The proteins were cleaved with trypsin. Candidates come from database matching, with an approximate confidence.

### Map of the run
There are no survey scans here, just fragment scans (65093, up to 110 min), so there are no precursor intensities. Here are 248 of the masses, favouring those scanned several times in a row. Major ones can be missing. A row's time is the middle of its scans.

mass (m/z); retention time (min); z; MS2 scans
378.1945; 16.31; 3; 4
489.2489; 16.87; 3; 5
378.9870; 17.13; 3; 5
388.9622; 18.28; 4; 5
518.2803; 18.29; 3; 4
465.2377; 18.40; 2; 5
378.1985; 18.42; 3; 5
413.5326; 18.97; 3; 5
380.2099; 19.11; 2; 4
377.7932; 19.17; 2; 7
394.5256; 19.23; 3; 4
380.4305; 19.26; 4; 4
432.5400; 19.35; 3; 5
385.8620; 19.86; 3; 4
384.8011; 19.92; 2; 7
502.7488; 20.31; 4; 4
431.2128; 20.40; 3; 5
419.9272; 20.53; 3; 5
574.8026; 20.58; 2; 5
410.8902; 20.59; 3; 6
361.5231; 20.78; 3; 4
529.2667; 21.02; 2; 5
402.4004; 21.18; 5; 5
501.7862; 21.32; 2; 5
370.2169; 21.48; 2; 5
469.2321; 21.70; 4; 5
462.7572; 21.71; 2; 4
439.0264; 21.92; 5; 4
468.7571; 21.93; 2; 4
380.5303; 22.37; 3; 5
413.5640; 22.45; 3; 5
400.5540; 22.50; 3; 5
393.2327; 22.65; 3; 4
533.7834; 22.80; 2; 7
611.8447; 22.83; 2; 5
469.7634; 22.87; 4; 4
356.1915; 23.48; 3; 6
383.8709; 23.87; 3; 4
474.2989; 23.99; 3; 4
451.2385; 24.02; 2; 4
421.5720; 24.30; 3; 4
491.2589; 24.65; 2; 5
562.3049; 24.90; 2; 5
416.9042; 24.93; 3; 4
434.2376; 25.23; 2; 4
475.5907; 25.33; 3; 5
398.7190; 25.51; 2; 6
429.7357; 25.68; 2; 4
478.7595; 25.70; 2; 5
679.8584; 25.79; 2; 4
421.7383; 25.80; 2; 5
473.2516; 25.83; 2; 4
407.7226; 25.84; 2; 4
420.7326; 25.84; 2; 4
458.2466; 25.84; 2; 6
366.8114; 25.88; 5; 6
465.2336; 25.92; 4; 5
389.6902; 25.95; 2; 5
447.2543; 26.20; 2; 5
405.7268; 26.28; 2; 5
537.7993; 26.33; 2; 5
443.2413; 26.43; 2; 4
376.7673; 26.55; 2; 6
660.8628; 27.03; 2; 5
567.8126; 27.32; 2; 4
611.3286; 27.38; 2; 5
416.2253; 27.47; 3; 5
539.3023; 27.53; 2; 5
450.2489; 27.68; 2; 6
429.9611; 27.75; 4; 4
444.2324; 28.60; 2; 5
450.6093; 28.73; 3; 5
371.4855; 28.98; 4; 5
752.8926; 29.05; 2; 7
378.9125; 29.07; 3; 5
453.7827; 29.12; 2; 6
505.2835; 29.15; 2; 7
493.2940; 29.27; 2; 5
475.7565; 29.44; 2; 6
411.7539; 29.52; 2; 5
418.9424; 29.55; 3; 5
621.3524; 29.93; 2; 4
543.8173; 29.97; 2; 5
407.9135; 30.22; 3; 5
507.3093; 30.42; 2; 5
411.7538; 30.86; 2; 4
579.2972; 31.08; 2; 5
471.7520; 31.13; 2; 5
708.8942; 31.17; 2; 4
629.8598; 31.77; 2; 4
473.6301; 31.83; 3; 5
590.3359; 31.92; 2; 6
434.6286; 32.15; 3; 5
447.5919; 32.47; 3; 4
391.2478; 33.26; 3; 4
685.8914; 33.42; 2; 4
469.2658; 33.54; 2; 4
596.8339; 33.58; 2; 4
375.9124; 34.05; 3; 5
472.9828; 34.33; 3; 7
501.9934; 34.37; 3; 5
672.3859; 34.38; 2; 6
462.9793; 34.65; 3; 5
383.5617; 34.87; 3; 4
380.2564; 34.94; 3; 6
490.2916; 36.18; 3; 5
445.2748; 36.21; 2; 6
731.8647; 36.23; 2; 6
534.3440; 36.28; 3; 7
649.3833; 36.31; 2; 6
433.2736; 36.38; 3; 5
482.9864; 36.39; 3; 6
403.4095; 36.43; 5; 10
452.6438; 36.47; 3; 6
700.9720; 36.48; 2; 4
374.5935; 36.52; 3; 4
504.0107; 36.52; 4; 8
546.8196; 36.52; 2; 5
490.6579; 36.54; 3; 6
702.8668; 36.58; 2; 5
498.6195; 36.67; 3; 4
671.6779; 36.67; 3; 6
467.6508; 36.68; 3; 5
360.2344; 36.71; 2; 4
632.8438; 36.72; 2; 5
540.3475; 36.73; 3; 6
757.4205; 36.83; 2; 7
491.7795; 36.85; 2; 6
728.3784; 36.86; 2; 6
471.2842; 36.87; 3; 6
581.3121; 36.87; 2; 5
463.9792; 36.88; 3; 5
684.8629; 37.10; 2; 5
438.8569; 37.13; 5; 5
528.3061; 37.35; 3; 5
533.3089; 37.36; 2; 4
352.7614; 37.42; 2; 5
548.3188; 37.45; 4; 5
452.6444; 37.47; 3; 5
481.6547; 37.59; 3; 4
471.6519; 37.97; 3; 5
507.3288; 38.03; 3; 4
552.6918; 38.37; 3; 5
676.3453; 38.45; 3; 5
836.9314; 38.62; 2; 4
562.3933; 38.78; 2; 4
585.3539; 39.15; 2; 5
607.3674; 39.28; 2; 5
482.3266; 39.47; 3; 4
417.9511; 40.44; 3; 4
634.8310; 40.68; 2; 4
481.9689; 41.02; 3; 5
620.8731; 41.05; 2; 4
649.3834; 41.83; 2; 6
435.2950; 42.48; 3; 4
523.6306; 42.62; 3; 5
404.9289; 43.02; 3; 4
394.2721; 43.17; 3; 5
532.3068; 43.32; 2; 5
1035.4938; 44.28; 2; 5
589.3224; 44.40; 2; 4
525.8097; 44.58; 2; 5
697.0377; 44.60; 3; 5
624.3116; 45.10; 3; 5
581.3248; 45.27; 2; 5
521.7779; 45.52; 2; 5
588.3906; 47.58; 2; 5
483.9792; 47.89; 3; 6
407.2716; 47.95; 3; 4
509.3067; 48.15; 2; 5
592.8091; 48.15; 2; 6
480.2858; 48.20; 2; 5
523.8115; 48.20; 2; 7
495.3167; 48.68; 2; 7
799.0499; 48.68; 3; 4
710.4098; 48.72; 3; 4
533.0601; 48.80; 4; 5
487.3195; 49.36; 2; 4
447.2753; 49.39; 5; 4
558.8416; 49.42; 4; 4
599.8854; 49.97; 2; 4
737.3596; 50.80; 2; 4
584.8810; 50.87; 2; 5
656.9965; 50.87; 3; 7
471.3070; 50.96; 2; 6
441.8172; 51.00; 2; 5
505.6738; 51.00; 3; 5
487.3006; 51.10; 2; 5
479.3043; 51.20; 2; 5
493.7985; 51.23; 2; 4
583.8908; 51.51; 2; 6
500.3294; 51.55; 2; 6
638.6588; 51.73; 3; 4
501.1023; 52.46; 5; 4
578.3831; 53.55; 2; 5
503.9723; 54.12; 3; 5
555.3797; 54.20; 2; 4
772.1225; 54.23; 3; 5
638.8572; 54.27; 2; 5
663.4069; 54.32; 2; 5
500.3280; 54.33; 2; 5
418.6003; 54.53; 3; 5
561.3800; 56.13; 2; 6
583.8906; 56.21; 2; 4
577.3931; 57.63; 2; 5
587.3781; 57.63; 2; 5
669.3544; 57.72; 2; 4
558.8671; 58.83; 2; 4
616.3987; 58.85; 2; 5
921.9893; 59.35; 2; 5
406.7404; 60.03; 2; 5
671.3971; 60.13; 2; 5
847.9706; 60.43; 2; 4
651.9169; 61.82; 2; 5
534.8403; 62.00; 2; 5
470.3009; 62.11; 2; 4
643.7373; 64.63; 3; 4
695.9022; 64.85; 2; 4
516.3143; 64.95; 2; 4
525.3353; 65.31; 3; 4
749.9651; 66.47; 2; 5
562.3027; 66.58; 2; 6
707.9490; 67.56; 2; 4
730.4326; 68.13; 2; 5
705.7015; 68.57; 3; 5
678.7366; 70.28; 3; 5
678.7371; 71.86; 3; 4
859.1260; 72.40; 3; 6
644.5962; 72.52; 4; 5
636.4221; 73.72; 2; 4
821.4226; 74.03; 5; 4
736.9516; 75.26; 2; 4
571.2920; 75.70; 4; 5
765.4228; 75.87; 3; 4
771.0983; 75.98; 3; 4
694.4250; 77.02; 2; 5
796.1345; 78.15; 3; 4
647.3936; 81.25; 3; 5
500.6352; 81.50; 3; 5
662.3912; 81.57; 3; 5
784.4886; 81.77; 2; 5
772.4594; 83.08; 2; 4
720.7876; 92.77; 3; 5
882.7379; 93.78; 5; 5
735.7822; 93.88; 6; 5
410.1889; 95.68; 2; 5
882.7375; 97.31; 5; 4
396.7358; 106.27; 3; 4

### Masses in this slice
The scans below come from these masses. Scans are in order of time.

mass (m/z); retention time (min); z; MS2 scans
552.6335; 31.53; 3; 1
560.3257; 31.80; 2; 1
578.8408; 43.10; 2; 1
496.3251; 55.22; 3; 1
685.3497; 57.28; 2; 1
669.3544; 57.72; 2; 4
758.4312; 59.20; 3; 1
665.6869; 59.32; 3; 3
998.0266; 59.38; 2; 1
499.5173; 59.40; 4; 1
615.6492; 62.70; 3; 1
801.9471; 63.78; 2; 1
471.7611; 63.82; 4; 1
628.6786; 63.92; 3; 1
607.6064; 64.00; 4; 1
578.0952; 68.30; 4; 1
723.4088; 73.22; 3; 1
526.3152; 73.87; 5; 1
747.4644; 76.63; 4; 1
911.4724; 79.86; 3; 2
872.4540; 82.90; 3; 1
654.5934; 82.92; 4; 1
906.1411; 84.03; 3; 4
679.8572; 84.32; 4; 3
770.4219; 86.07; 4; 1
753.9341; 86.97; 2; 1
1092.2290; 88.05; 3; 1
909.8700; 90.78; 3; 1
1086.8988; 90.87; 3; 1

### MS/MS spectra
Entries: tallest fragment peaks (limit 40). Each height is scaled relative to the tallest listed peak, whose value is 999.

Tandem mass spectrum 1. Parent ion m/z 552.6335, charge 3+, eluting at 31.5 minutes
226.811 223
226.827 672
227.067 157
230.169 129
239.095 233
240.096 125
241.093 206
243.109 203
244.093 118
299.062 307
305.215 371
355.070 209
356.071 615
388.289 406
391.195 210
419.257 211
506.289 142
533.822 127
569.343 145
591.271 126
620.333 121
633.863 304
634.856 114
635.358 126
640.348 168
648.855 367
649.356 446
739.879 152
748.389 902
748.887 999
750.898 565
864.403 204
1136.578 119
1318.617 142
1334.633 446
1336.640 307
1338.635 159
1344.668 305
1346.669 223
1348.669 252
Peak assignments:
mz,ion
649.36,b6++ 13C
305.22,tag ion
648.86,b6++
419.26,b1+
864.40,b5+
243.11,y2-H2O+
640.35,b6-NH3++
506.29,b2+
620.33,b3+
244.09,y2-NH3+
Proposed peptide: (tmtpro)-NSNEDK(tmtpro)VQN (favoured)

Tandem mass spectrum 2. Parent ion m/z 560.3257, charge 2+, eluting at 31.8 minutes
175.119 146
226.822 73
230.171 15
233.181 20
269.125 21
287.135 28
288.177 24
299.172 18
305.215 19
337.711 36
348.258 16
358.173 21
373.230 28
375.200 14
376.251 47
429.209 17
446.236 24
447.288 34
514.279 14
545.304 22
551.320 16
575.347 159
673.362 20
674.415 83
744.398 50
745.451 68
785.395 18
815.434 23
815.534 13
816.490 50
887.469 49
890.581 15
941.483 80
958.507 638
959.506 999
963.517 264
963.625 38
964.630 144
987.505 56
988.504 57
Peak assignments:
mz,ion
575.35,b3+
175.12,y1+
674.42,b4+
745.45,b5+
744.40,y7+
816.49,b6+
376.25,b1+
447.29,b2+
287.14,y2-NH3+
446.24,y4+
545.30,y5+
358.17,y3-NH3+
673.36,y6+
305.22,tag ion
299.17,AQV internal
429.21,y4-NH3+
551.32,prec-H2O++
348.26,a1+
375.20,y3+
Proposed peptide: (tmtpro)-AAQVAAER (secure)

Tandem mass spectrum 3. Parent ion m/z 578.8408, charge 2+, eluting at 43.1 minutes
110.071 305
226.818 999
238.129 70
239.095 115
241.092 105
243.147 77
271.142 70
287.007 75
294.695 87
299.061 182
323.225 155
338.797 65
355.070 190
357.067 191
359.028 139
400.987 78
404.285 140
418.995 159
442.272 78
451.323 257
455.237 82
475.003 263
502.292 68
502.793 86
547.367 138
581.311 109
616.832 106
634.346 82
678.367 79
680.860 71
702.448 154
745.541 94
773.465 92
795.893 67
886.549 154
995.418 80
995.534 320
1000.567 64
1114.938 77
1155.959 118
Peak assignments: no ion series assigned
Proposed peptide: none found

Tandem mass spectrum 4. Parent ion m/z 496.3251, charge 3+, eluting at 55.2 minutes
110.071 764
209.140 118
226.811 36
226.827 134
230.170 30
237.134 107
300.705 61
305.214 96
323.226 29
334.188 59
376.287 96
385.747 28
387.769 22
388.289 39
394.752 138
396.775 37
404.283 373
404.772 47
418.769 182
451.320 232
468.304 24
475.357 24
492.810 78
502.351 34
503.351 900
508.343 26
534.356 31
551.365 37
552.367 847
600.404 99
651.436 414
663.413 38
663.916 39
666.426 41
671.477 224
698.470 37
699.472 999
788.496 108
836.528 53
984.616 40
Peak assignments:
mz,ion
699.47,b4+
503.35,b2+
552.37,y2+
110.07,immonium H
651.44,y3+
404.28,b1+
451.32,y1+
671.48,a4+
418.77,b5++
394.75,y4++
209.14,VH-CO internal
788.50,y4+
237.13,VH internal
600.40,b3+
376.29,a1+
305.21,tag ion
492.81,y6++
334.19,PVH internal
836.53,b5+
984.62,y6+
534.36,y2-H2O+
385.75,y4-H2O++
475.36,a2+
468.30,b6++
Proposed peptide: (tmtpro)-VVPVHVTK(tmtpro) (secure)

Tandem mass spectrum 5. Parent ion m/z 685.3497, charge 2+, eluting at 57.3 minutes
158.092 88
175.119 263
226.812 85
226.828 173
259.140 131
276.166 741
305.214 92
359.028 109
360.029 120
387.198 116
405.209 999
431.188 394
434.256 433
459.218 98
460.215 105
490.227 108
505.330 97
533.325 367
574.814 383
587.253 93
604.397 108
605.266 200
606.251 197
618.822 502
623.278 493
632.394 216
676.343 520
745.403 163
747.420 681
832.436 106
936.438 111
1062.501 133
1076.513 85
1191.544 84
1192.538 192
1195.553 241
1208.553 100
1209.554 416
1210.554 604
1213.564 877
Peak assignments:
mz,ion
405.21,y3+
276.17,y2+
747.42,b4+
676.34,prec-H2O++
623.28,y4+
434.26,b1+
533.33,b2+
175.12,y1+
632.39,b3+
605.27,y4-H2O+
606.25,y4-NH3+
259.14,y2-NH3+
387.20,y3-H2O+
936.44,y7+
604.40,a3+
460.22,y7-NH3++
505.33,a2+
305.21,tag ion
158.09,y1-NH3+
1076.51,b6-H2O+
Proposed peptide: (tmtpro)-EVVDW(diox)ETR (probable)

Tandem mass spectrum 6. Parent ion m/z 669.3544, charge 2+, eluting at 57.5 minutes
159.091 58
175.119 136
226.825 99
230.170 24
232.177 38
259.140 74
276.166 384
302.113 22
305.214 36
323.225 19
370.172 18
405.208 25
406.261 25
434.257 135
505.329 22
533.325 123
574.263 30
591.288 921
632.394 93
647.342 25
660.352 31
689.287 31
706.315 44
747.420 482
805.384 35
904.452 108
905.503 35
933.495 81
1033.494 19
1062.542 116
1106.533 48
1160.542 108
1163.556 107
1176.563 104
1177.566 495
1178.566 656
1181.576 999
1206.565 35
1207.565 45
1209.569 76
Compared with scan 5, this peptide measures about 31.99 Da lighter. The peaks in common include scan 5's b1+, b2+, b3+, b4+, y1+, y2+ and y3+. Shifted by that mass: scan 5's y4+ to 591.29, y7+ to 904.45.
Peak assignments:
mz,ion
591.29,y4+
747.42,b4+
276.17,y2+
175.12,y1+
434.26,b1+
533.33,b2+
1062.54,b6+
904.45,y7+
632.39,b3+
933.50,b5+
259.14,y2-NH3+
159.09,immonium W
706.32,y5+
305.21,tag ion
905.50,a5+
805.38,y6+
689.29,y5-NH3+
660.35,prec-H2O++
574.26,y4-NH3+
406.26,a1+
405.21,y3+
302.11,DW internal
505.33,a2+
Proposed peptide: (tmtpro)-EVVDWETR (secure)

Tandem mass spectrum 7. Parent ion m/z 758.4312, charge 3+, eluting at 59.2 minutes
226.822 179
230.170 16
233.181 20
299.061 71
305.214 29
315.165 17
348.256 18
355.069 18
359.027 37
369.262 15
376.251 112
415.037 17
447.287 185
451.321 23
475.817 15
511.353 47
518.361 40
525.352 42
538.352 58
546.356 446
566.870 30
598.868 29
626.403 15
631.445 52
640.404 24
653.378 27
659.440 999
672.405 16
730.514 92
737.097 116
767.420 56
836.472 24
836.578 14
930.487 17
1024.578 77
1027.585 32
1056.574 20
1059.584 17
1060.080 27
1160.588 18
Peak assignments:
mz,ion
737.10,prec-CH4SO+++
538.35,y2+
767.42,y4+
525.35,b5++
598.87,b6++
305.21,tag ion
653.38,y3+
451.32,y1+
1160.59,y7-CH4SO+
930.49,y5+
672.41,b7++
475.82,b4++
369.26,b1++
836.58,b2+
Proposed peptide: (tmtpro)-K(tmtpro)VGGVM(ox)FYNDSK(tmtpro) (probable)

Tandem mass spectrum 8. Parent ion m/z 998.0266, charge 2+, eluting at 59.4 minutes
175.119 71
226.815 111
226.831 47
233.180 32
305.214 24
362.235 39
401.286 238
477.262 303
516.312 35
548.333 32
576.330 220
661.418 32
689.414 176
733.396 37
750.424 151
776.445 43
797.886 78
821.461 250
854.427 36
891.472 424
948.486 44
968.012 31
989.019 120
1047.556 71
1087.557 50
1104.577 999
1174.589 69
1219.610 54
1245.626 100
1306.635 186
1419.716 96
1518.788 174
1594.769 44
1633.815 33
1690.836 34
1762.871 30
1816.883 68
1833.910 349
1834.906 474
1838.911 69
Peak assignments:
mz,ion
1104.58,y10+
891.47,b6+
477.26,b2+
821.46,y7+
401.29,y3+
576.33,b3+
1306.64,y12+
689.41,b4+
1518.79,y14+
750.42,y6+
989.02,prec-H2O++
1245.63,b10+
1419.72,y13+
797.89,b13++
1047.56,y9+
175.12,y1+
1174.59,b9+
1219.61,y11+
1087.56,y10-NH3+
1594.77,b13+
948.49,b7+
776.45,b5+
362.24,b1+
733.40,y6-NH3+
854.43,b14++
516.31,y4+
1633.82,y15+
548.33,a3+
661.42,a4+
305.21,tag ion
Proposed peptide: (tmtpro)-GDVISDGPEAPHDILR (secure)

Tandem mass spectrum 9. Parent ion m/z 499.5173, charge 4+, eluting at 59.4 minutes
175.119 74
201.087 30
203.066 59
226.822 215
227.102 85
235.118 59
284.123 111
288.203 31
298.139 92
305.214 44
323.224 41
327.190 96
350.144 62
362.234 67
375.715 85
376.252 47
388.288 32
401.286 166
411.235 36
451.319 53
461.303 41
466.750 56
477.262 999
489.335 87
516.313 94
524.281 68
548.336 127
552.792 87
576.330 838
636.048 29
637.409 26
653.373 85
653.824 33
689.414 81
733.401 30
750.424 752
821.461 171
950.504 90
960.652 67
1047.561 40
Same neutral mass as scan 8, at another charge and at about the same time. Shared peaks include that scan's b3+, b4+, y1+, y3+, y4+, y6+, y7+ and y9+.
Peak assignments:
mz,ion
477.26,b2+
576.33,b3+
750.42,y6+
821.46,y7+
401.29,y3+
548.34,a3+
284.12,GPE internal
327.19,y5++
516.31,y4+
298.14,PEA internal
950.50,y8+
552.79,y10++
375.72,y6++
227.10,PE internal
653.37,y5+
689.41,b4+
175.12,y1+
524.28,y9++
362.23,b1+
350.14,PHD internal
203.07,SD internal
235.12,PH internal
466.75,y8-H2O++
305.21,tag ion
1047.56,y9+
411.24,y7++
653.82,y12++
288.20,y2+
201.09,EA internal
733.40,y6-NH3+
Proposed peptide: (tmtpro)-GDVISDGPEAPHDILR (secure)

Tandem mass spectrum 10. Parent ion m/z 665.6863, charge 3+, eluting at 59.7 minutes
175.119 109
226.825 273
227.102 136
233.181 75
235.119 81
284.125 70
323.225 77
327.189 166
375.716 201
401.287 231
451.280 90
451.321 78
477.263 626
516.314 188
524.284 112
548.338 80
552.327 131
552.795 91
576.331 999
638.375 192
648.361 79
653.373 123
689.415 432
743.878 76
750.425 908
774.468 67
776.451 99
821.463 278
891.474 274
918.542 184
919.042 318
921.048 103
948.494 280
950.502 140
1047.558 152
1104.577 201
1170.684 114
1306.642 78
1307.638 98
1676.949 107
The same neutral mass as scan 8, in a different charge state and at about the same time. Recurring here: scan 8's y1+, y3+, y4+, y6+, y7+, y9+, y10+ and y12+.
Peak assignments:
mz,ion
576.33,b3+
750.43,y6+
477.26,b2+
689.42,b4+
948.49,b7+
821.46,y7+
891.47,b6+
401.29,y3+
1104.58,y10+
375.72,y6++
516.31,y4+
327.19,y5++
1047.56,y9+
950.50,y8+
227.10,PE internal
653.37,y5+
524.28,y9++
175.12,y1+
776.45,b5+
1307.64,y12+ 13C
552.80,y10++
235.12,PH internal
548.34,a3+
1306.64,y12+
284.13,GPE internal
Proposed peptide: (tmtpro)-GDVISDGPEAPHDILR (secure)

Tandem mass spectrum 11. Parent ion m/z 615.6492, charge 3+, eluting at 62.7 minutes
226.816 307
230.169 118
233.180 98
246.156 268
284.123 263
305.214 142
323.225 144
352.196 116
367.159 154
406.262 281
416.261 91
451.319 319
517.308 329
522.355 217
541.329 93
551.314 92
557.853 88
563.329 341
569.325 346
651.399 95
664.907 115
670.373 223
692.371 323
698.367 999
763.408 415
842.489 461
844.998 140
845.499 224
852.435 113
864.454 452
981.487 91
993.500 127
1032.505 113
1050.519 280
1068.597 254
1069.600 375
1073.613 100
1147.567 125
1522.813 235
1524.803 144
Peak assignments:
mz,ion
698.37,b3+
864.45,y7+
763.41,y6+
569.33,b2+
563.33,y4+
692.37,y5+
406.26,b1+
1050.52,y9+
284.12,EPG internal
670.37,a3+
305.21,tag ion
993.50,y8+
1147.57,y10+
852.44,b5+
1032.51,y9-H2O+
541.33,a2+
551.31,b2-H2O+
981.49,b6+
416.26,y3+
Proposed peptide: (tmtpro)-TYEPGETAEFQLR (secure)

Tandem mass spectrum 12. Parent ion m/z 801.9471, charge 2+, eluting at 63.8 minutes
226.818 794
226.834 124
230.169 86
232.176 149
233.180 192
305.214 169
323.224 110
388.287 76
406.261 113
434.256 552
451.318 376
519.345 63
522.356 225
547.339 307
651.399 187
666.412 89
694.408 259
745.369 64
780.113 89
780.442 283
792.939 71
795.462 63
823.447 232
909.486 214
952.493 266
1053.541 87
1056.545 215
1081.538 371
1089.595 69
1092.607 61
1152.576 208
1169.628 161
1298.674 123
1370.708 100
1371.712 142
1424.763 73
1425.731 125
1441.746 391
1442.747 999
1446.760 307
Peak assignments:
mz,ion
434.26,b1+
451.32,y1+
1081.54,b6+
547.34,b2+
780.44,y4+
952.49,b5+
694.41,b3+
823.45,b4+
522.36,y2+
1056.55,y6+
909.49,y5+
1152.58,b7+
651.40,y3+
305.21,tag ion
1169.63,y7+
406.26,a1+
666.41,a3+
1053.54,a6+
792.94,prec-H2O++
519.35,a2+
Proposed peptide: (tmtpro)-ELFEEQ(deam)AK(tmtpro) (secure)

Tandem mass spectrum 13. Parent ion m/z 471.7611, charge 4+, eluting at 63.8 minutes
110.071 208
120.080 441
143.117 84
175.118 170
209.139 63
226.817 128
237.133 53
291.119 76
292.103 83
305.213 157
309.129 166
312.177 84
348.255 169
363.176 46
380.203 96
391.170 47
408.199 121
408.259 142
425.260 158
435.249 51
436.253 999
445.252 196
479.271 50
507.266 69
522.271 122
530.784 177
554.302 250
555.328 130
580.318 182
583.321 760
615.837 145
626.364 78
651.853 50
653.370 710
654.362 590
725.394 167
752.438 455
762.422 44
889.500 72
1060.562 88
Peak assignments:
mz,ion
436.25,b1+
583.32,b2+
653.37,y5+
654.36,b3+
752.44,y6+
120.08,immonium F
554.30,y4+
110.07,immonium H
445.25,y7++
580.32,y10++
530.78,y9++
175.12,y1+
725.39,b4+
309.13,GNH internal
425.26,y3+
305.21,tag ion
615.84,y11++
408.26,a1+
555.33,a2+
522.27,y9-NH3++
408.20,VGNH internal
1060.56,y9+
312.18,y2+
626.36,a3+
889.50,y7+
209.14,HV-CO internal
237.13,HV internal
Proposed peptide: (tmtpro)-MFAAVGNHVVELHR (secure)

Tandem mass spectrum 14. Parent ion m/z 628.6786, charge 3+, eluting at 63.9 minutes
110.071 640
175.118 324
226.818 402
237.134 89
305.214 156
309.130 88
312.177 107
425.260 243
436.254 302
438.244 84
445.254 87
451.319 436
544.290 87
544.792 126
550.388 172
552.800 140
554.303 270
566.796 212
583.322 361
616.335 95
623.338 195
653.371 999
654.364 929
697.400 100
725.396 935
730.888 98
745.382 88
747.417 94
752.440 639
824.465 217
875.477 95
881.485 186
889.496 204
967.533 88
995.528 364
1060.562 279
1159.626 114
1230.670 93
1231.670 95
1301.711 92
Same neutral mass as scan 13, at another charge and at about the same time. Recurring here: scan 13's y2+, y3+, y4+, y5+, y6+, y7+, y7++ and y9+.
Peak assignments:
mz,ion
653.37,y5+
725.40,b4+
654.36,b3+
110.07,immonium H
752.44,y6+
995.53,b7+
583.32,b2+
175.12,y1+
436.25,b1+
1060.56,y9+
554.30,y4+
425.26,y3+
824.47,b5+
566.80,b8++
889.50,y7+
881.49,b6+
305.21,tag ion
1159.63,y10+
312.18,y2+
697.40,a4+
1231.67,y11+ 13C
616.34,b9++
1230.67,y11+
1301.71,y12+
237.13,HV internal
967.53,a7+
309.13,GNH internal
445.25,y7++
Proposed peptide: (tmtpro)-MFAAVGNHVVELHR (secure)

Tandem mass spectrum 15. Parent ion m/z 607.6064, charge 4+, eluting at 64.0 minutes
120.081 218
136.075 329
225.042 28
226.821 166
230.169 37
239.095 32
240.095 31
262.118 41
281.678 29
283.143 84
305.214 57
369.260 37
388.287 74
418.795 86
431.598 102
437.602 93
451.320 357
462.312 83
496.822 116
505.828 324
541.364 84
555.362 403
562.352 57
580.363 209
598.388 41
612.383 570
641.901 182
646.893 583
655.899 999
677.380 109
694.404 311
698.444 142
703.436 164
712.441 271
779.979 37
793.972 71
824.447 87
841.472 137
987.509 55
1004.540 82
Peak assignments:
mz,ion
655.90,b7++
646.89,b7-H2O++
612.38,b6++
555.36,b5++
451.32,y1+
136.08,immonium Y
505.83,b4++
694.40,y3+
712.44,b8++
120.08,immonium F
580.36,y2+
703.44,b8-H2O++
841.47,y4+
496.82,b4-H2O++
677.38,y3-NH3+
824.45,y4-NH3+
418.80,b2++
462.31,b3++
1004.54,y5+
793.97,b9++
305.21,tag ion
562.35,y2-H2O+
987.51,y5-NH3+
262.12,FN internal
369.26,b1++
281.68,y2-H2O++
Proposed peptide: (tmtpro)-K(tmtpro)VSSVNSIYFNEK(tmtpro) (secure)

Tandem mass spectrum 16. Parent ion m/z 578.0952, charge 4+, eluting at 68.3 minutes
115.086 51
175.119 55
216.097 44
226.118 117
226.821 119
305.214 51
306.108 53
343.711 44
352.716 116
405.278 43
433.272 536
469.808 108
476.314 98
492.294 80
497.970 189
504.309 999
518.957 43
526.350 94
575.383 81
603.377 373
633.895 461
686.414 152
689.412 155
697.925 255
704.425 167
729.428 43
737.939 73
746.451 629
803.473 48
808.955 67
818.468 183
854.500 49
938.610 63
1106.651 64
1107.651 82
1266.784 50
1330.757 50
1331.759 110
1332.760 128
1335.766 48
Peak assignments:
mz,ion
504.31,b2+
746.45,y10++
433.27,b1+
633.90,y8++
603.38,b3+
697.93,y9++
497.97,y10+++
818.47,b5+
704.43,b4+
689.41,y9-NH3++
686.41,b4-H2O+
226.12,PQ internal
469.81,y5++
476.31,a2+
526.35,y6++
575.38,a3+
737.94,y10-NH3++
938.61,y5+
175.12,y1+
305.21,tag ion
1266.78,y8+
803.47,y11++
216.10,TN internal
405.28,a1+
Proposed peptide: (tmtpro)-QAVTNPQNTLFAIK(tmtpro)R (secure)

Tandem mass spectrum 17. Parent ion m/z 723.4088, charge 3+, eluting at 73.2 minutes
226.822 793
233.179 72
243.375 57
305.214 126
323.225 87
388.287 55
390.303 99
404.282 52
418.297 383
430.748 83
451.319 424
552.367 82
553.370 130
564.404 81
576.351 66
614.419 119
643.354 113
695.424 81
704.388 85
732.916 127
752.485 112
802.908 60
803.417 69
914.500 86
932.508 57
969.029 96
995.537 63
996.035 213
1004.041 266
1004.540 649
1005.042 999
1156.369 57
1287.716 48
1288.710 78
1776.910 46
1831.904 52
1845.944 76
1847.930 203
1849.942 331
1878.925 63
Peak assignments:
mz,ion
451.32,y1+
732.92,y10++
305.21,tag ion
643.35,b9++
752.49,y4+
914.50,b6-NH3+
704.39,b4+
430.75,b5++
564.40,y2+
802.91,b12++
Proposed peptide: (tmtpro)-GNLDRAPWAMTSLK(tmtpro) (probable)

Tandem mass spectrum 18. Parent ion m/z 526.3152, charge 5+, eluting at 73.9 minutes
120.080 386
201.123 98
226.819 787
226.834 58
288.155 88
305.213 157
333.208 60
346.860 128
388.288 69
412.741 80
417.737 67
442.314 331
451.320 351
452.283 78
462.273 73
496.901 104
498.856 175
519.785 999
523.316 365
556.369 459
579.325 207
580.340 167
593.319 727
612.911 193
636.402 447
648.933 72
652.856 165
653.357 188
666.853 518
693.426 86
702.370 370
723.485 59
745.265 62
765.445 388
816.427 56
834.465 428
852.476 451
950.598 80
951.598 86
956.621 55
Peak assignments:
mz,ion
519.79,b6++
593.32,b7++
666.85,b8++
556.37,y4++
120.08,immonium F
702.37,b9++
451.32,y1+
442.31,y2++
612.91,y5++
498.86,y3++
305.21,tag ion
346.86,b6+++
412.74,b4++
462.27,b5++
816.43,b11++
Proposed peptide: (tmtpro)-RPQ(deam)HVDFFALDLK(tmtpro)K(tmtpro) (probable)

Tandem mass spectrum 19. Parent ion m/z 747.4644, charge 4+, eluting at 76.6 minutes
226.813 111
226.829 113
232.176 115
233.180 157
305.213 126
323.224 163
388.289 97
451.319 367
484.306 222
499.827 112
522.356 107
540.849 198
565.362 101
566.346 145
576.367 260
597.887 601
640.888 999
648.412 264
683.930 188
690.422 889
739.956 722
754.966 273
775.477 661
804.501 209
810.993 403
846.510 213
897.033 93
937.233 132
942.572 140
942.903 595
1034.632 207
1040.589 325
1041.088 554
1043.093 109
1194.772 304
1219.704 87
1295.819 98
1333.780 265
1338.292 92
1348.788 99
Peak assignments:
mz,ion
640.89,b6++
690.42,b7++
739.96,b8++
775.48,b9++
597.89,y5++
810.99,b10++
451.32,y1+
1194.77,y5+
754.97,y9++
648.41,y6++
576.37,b5++
484.31,b3++
846.51,b11++
804.50,y10++
540.85,b4++
683.93,y7++
566.35,y2+
305.21,tag ion
499.83,y3++
1295.82,y6+
897.03,b12++
Proposed peptide: (tmtpro)-TK(tmtpro)ELAEVVAAATPVK(tmtpro)DK(tmtpro) (secure)

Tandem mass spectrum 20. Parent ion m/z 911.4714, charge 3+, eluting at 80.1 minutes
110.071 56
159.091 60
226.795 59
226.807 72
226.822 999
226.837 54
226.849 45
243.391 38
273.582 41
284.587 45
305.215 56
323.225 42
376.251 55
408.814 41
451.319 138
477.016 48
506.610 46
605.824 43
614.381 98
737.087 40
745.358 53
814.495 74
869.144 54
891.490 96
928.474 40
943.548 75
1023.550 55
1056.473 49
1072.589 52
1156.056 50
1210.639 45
Peak assignments:
mz,ion
451.32,y1+
614.38,y2+
891.49,b6+
943.55,y5+
814.50,y4+
159.09,immonium W
305.22,tag ion
110.07,immonium H
376.25,b1+
1072.59,y6+
Proposed peptide: (tmtpro)-AM(ox)TPVAWWM(ox)LHEETVYK(tmtpro) (probable)

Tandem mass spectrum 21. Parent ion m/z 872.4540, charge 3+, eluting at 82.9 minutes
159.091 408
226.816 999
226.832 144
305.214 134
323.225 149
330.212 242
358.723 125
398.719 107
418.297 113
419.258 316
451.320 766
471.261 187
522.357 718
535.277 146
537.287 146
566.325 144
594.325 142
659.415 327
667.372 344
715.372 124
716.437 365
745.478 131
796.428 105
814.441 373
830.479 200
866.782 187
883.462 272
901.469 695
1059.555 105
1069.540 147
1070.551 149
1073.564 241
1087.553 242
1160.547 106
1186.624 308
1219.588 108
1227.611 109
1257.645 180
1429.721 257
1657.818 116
Peak assignments:
mz,ion
451.32,y1+
522.36,y2+
901.47,b5+
159.09,immonium W
814.44,b4+
716.44,y4+
667.37,b3+
659.42,y3+
419.26,b1+
1186.62,b7+
883.46,b5-H2O+
330.21,y3++
1087.55,b6+
1073.56,y7+
830.48,y5+
866.78,prec-NH3+++
471.26,y6-NH3++
1070.55,b6-H2O+ 13C
1069.54,b6-H2O+
537.29,y7++
566.33,b2+
305.21,tag ion
358.72,y4++
715.37,y11++
1657.82,b12+
796.43,b4-H2O+
1059.56,a6+
Proposed peptide: (tmtpro)-NFTFSWVAGDLDQNGHAK(tmtpro) (secure)

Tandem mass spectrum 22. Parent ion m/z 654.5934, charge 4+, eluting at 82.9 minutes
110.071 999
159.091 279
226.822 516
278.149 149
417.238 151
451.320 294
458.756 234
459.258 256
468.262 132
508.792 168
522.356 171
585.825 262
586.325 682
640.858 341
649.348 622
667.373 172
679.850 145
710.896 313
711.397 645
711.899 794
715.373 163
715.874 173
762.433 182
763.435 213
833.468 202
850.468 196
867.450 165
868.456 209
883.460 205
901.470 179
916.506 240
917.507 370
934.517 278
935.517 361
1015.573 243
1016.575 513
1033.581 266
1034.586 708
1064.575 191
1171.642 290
Same neutral mass as scan 21, in a different charge state and at about the same time. Recurring here: that scan's b3+, b5+, y1+, y2+ and y11++.
Peak assignments:
mz,ion
110.07,immonium H
451.32,y1+
159.09,immonium W
883.46,b5-H2O+
901.47,b5+
715.87,y11++ 13C
667.37,b3+
522.36,y2+
715.37,y11++
679.85,y10++
Proposed peptide: (tmtpro)-NFTFSWVAGDLDQNGHAK(tmtpro) (probable)

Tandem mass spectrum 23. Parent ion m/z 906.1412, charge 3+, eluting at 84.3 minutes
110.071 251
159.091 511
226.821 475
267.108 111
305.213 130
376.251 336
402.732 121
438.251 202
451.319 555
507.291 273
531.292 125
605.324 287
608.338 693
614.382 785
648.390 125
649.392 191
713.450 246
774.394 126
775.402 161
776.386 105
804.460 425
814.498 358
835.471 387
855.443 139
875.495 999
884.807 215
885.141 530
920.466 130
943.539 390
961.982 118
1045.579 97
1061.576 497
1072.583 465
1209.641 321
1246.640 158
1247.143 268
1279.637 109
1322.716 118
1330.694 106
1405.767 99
Relative to scan 20, the neutral mass is about 15.99 Da lighter. Recurring here: that scan's b1+, y1+, y2+, y4+, y5+ and y6+. Moved by the same mass: that scan's b6+ to 875.50.
Peak assignments:
mz,ion
875.50,b6+
614.38,y2+
608.34,b3+
451.32,y1+
885.14,prec-CH4SO+++ 13C
159.09,immonium W
1061.58,b7+
1072.58,y6+
804.46,b5+
943.54,y5+
814.50,y4+
376.25,b1+
1209.64,y7+
605.32,y7++
507.29,b2+
110.07,immonium H
713.45,y3+
884.81,prec-CH4SO+++
305.21,tag ion
1322.72,y8+
267.11,HE internal
1330.69,b9-CH4SO+
1405.77,y9-CH4SO+
Proposed peptide: (tmtpro)-AMTPVAWWM(ox)LHEETVYK(tmtpro) (secure)

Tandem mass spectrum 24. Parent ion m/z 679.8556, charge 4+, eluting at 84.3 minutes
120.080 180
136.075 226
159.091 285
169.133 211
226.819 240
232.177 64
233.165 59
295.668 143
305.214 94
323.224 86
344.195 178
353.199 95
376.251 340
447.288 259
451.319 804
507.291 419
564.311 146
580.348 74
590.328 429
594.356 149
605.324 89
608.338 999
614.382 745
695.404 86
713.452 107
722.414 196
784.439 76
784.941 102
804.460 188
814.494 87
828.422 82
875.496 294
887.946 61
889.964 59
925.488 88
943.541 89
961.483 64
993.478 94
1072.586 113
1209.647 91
The same neutral mass as scan 23, in a different charge state and at about the same time. The peaks in common include that scan's y1+, y2+, y3+, y4+, y5+, y6+, y7+ and y7++.
Peak assignments:
mz,ion
608.34,b3+
451.32,y1+
614.38,y2+
590.33,b3-H2O+
507.29,b2+
376.25,b1+
875.50,b6+
159.09,immonium W
136.08,immonium Y
804.46,b5+
1072.59,y6+
713.45,y3+
993.48,b14-H2O++
305.21,tag ion
1209.65,y7+
605.32,y7++
943.54,y5+
814.49,y4+
828.42,y10++
580.35,a3+
Proposed peptide: (tmtpro)-AMTPVAWWM(ox)LHEETVYK(tmtpro) (secure)

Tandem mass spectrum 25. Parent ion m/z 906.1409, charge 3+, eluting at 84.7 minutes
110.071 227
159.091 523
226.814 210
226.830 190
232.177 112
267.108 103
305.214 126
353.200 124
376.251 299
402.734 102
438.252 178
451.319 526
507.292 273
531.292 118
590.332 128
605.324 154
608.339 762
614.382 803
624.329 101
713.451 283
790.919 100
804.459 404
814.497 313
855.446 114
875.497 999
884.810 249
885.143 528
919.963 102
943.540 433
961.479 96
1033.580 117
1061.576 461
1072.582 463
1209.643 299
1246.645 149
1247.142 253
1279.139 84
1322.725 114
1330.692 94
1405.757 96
The same precursor as scan 23 and at about the same time. Recurring here: scan 23's y2+, y3+, y4+, y5+, y6+, y7+, y7++ and y8+.
Peak assignments:
mz,ion
875.50,b6+
614.38,y2+
608.34,b3+
885.14,prec-CH4SO+++ 13C
451.32,y1+
159.09,immonium W
1072.58,y6+
1061.58,b7+
943.54,y5+
804.46,b5+
814.50,y4+
376.25,b1+
1209.64,y7+
713.45,y3+
507.29,b2+
884.81,prec-CH4SO+++
110.07,immonium H
605.32,y7++
590.33,b3-H2O+
305.21,tag ion
1033.58,a7+
1322.73,y8+
267.11,HE internal
1405.76,y9-CH4SO+
1330.69,b9-CH4SO+
Proposed peptide: (tmtpro)-AMTPVAWWM(ox)LHEETVYK(tmtpro) (secure)

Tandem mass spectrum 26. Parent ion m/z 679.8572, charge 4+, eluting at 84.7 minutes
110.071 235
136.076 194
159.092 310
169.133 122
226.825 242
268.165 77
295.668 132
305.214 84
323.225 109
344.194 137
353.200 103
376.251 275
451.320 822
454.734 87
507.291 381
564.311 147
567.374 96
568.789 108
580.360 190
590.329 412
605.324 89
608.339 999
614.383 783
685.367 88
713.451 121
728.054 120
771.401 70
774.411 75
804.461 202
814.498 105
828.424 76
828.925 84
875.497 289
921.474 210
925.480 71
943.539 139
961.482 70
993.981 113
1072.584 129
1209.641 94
The same neutral mass as scan 25, at another charge and at about the same time. The peaks in common include scan 25's y1+, y2+, y3+, y4+, y5+, y6+, y7+ and y7++.
Peak assignments:
mz,ion
608.34,b3+
451.32,y1+
614.38,y2+
590.33,b3-H2O+
507.29,b2+
159.09,immonium W
875.50,b6+
376.25,b1+
110.07,immonium H
804.46,b5+
136.08,immonium Y
943.54,y5+
1072.58,y6+
713.45,y3+
814.50,y4+
1209.64,y7+
605.32,y7++
305.21,tag ion
828.93,y10++ 13C
268.17,PVA internal
828.42,y10++
Proposed peptide: (tmtpro)-AMTPVAWWM(ox)LHEETVYK(tmtpro) (secure)

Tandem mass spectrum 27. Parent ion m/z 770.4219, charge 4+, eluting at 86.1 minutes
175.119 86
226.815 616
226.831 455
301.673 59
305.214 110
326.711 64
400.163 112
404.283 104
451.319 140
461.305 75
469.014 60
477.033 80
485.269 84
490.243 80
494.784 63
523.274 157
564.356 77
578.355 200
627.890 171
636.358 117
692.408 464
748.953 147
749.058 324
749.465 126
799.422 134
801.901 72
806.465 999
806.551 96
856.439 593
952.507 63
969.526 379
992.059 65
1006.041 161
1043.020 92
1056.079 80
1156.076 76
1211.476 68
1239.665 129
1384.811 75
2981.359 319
Peak assignments:
mz,ion
806.47,b9++
856.44,y8+
692.41,b7++
969.53,y9+
578.36,b5++
627.89,b6++
1006.04,b13++
523.27,y5+
748.95,b8++
799.42,y7+
1239.67,y12+
636.36,y6+
400.16,PMGN internal
305.21,tag ion
404.28,b1+
175.12,y1+
485.27,y9++
461.31,b2+
952.51,y9-NH3+
Proposed peptide: (tmtpro)-VGFDK(tmtpro)VEIDPMGNVLGYIGHGPR (secure)

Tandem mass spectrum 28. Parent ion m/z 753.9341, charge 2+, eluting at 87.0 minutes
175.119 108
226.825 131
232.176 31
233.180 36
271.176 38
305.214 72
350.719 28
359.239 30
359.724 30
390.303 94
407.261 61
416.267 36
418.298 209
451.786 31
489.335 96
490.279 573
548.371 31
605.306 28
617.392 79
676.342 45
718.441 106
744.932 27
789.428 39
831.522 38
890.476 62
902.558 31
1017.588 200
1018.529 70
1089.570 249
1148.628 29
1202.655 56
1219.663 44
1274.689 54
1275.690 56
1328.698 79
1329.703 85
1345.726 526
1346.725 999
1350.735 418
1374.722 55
Peak assignments:
mz,ion
490.28,y4+
1089.57,y10+
418.30,b1+
1017.59,b7+
175.12,y1+
718.44,b4+
489.34,b2+
390.30,a1+
617.39,b3+
305.21,tag ion
1018.53,y9+
890.48,y8+
676.34,y6+
1219.66,b9+
789.43,y7+
271.18,y2-NH3+
831.52,b5+
902.56,b6+
359.24,y3+
1148.63,b8+
605.31,y5+
744.93,prec-H2O++
Proposed peptide: (tmtpro)-LAQTIADMALR (secure)

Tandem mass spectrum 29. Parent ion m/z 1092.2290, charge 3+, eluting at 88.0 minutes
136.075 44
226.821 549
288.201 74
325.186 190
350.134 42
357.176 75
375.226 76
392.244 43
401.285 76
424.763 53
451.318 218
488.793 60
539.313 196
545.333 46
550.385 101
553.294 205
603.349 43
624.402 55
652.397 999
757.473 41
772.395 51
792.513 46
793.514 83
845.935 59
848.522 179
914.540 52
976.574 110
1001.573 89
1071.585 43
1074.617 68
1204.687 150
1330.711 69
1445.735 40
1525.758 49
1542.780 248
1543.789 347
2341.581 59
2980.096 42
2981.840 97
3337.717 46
Peak assignments:
mz,ion
652.40,b3+
1543.79,y14+ 13C
1542.78,y14+
553.29,PVQLD internal
539.31,b2+
325.19,PVQ internal
848.52,b5+
1204.69,b8+
976.57,b6+
1001.57,y9+
401.29,y3+
357.18,QLD internal
288.20,y2+
1330.71,y12+
624.40,a3+
914.54,y8+
1525.76,y14-NH3+
136.08,immonium Y
392.24,b1+
350.13,DYA internal
1445.74,y13+
Proposed peptide: (tmtpro)-SFIPVQLDYAM(ox)FPDNNTSSANQIILR (favoured); else (tmtpro)-SFIPVQLDYAM(ox)FPDNNTSSANQIIIR (outside chance)
These differ only by I and L, which have the same mass.

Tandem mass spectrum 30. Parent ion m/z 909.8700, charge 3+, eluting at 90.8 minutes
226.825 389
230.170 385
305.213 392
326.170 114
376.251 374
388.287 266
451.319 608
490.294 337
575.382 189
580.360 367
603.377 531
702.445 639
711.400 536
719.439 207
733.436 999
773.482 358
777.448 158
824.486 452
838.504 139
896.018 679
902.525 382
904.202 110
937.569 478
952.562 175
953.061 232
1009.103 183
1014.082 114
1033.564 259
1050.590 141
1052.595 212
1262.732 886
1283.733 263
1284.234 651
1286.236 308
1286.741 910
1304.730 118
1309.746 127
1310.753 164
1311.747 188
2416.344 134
Peak assignments:
mz,ion
733.44,b8++
1262.73,y8+
896.02,b11++
702.45,b4+
451.32,y1+
711.40,y3+
603.38,b3+
937.57,y5+
824.49,y4+
305.21,tag ion
902.53,b6+
376.25,b1+
580.36,y2+
773.48,b5+
490.29,b2+
1033.56,b7+
953.06,b12++ 13C
1052.60,y6+
575.38,a3+
1009.10,b13++
952.56,b12++
838.50,b10++
326.17,PLD internal
Proposed peptide: (tmtpro)-ANLVAEMK(tmtpro)PLDILMEK(tmtpro) (secure)

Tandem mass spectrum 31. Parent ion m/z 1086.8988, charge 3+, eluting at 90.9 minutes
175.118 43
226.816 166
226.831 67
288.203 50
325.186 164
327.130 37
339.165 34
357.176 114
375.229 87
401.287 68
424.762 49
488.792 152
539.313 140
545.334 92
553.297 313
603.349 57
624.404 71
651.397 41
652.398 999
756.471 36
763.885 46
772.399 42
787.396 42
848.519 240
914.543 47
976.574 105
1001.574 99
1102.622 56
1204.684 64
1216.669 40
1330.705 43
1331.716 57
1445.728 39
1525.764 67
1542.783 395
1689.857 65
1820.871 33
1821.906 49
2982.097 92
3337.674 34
Peak assignments:
mz,ion
652.40,b3+
1542.78,y14+
553.30,PVQLD internal
848.52,b5+
325.19,PVQ internal
539.31,b2+
357.18,QLD internal
976.57,b6+
1001.57,y9+
624.40,a3+
401.29,y3+
1525.76,y14-NH3+
1689.86,y15+
1204.68,b8+
1331.72,y12+ 13C
1102.62,y10+
288.20,y2+
914.54,y8+
175.12,y1+
1330.71,y12+
1216.67,y11+
1445.73,y13+
327.13,PDN internal
756.47,y6+
Proposed peptide: (tmtpro)-SFIPVQLDYAMFPDNNTSSANQIILR (favoured); else (tmtpro)-SFIPVQLDYAMFPDNNTSSANQIIIR (outside chance)
These differ only by I and L, which have the same mass.

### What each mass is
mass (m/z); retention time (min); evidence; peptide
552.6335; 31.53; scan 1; (tmtpro)-NSNEDK(tmtpro)VQN (uncertain)
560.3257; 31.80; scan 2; (tmtpro)-AAQVAAER
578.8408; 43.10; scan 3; unknown
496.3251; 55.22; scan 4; (tmtpro)-VVPVHVTK(tmtpro)
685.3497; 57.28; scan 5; (tmtpro)-EVVDW(diox)ETR
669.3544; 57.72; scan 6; (tmtpro)-EVVDWETR
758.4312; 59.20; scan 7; (tmtpro)-K(tmtpro)VGGVM(ox)FYNDSK(tmtpro)
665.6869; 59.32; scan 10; (tmtpro)-GDVISDGPEAPHDILR
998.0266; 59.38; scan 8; (tmtpro)-GDVISDGPEAPHDILR
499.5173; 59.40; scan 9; (tmtpro)-GDVISDGPEAPHDILR
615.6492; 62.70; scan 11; (tmtpro)-TYEPGETAEFQLR
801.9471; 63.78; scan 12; (tmtpro)-ELFEEQ(deam)AK(tmtpro)
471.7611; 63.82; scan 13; (tmtpro)-MFAAVGNHVVELHR
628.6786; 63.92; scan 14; (tmtpro)-MFAAVGNHVVELHR
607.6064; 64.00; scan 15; (tmtpro)-K(tmtpro)VSSVNSIYFNEK(tmtpro)
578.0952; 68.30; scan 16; (tmtpro)-QAVTNPQNTLFAIK(tmtpro)R
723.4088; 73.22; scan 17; (tmtpro)-GNLDRAPWAMTSLK(tmtpro)
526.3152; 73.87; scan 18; (tmtpro)-RPQ(deam)HVDFFALDLK(tmtpro)K(tmtpro)
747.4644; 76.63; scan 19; (tmtpro)-TK(tmtpro)ELAEVVAAATPVK(tmtpro)DK(tmtpro)
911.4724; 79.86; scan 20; (tmtpro)-AM(ox)TPVAWWM(ox)LHEETVYK(tmtpro)
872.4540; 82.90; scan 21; (tmtpro)-NFTFSWVAGDLDQNGHAK(tmtpro)
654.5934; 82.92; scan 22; (tmtpro)-NFTFSWVAGDLDQNGHAK(tmtpro)
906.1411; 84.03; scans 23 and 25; (tmtpro)-AMTPVAWWM(ox)LHEETVYK(tmtpro)
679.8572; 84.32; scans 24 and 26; (tmtpro)-AMTPVAWWM(ox)LHEETVYK(tmtpro)
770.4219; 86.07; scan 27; (tmtpro)-VGFDK(tmtpro)VEIDPMGNVLGYIGHGPR
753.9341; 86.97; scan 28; (tmtpro)-LAQTIADMALR
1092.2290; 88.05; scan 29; (tmtpro)-SFIPVQLDYAM(ox)FPDNNTSSANQIILR (I or L uncertain)
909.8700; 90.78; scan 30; (tmtpro)-ANLVAEMK(tmtpro)PLDILMEK(tmtpro)
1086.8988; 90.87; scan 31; (tmtpro)-SFIPVQLDYAMFPDNNTSSANQIILR (I or L uncertain)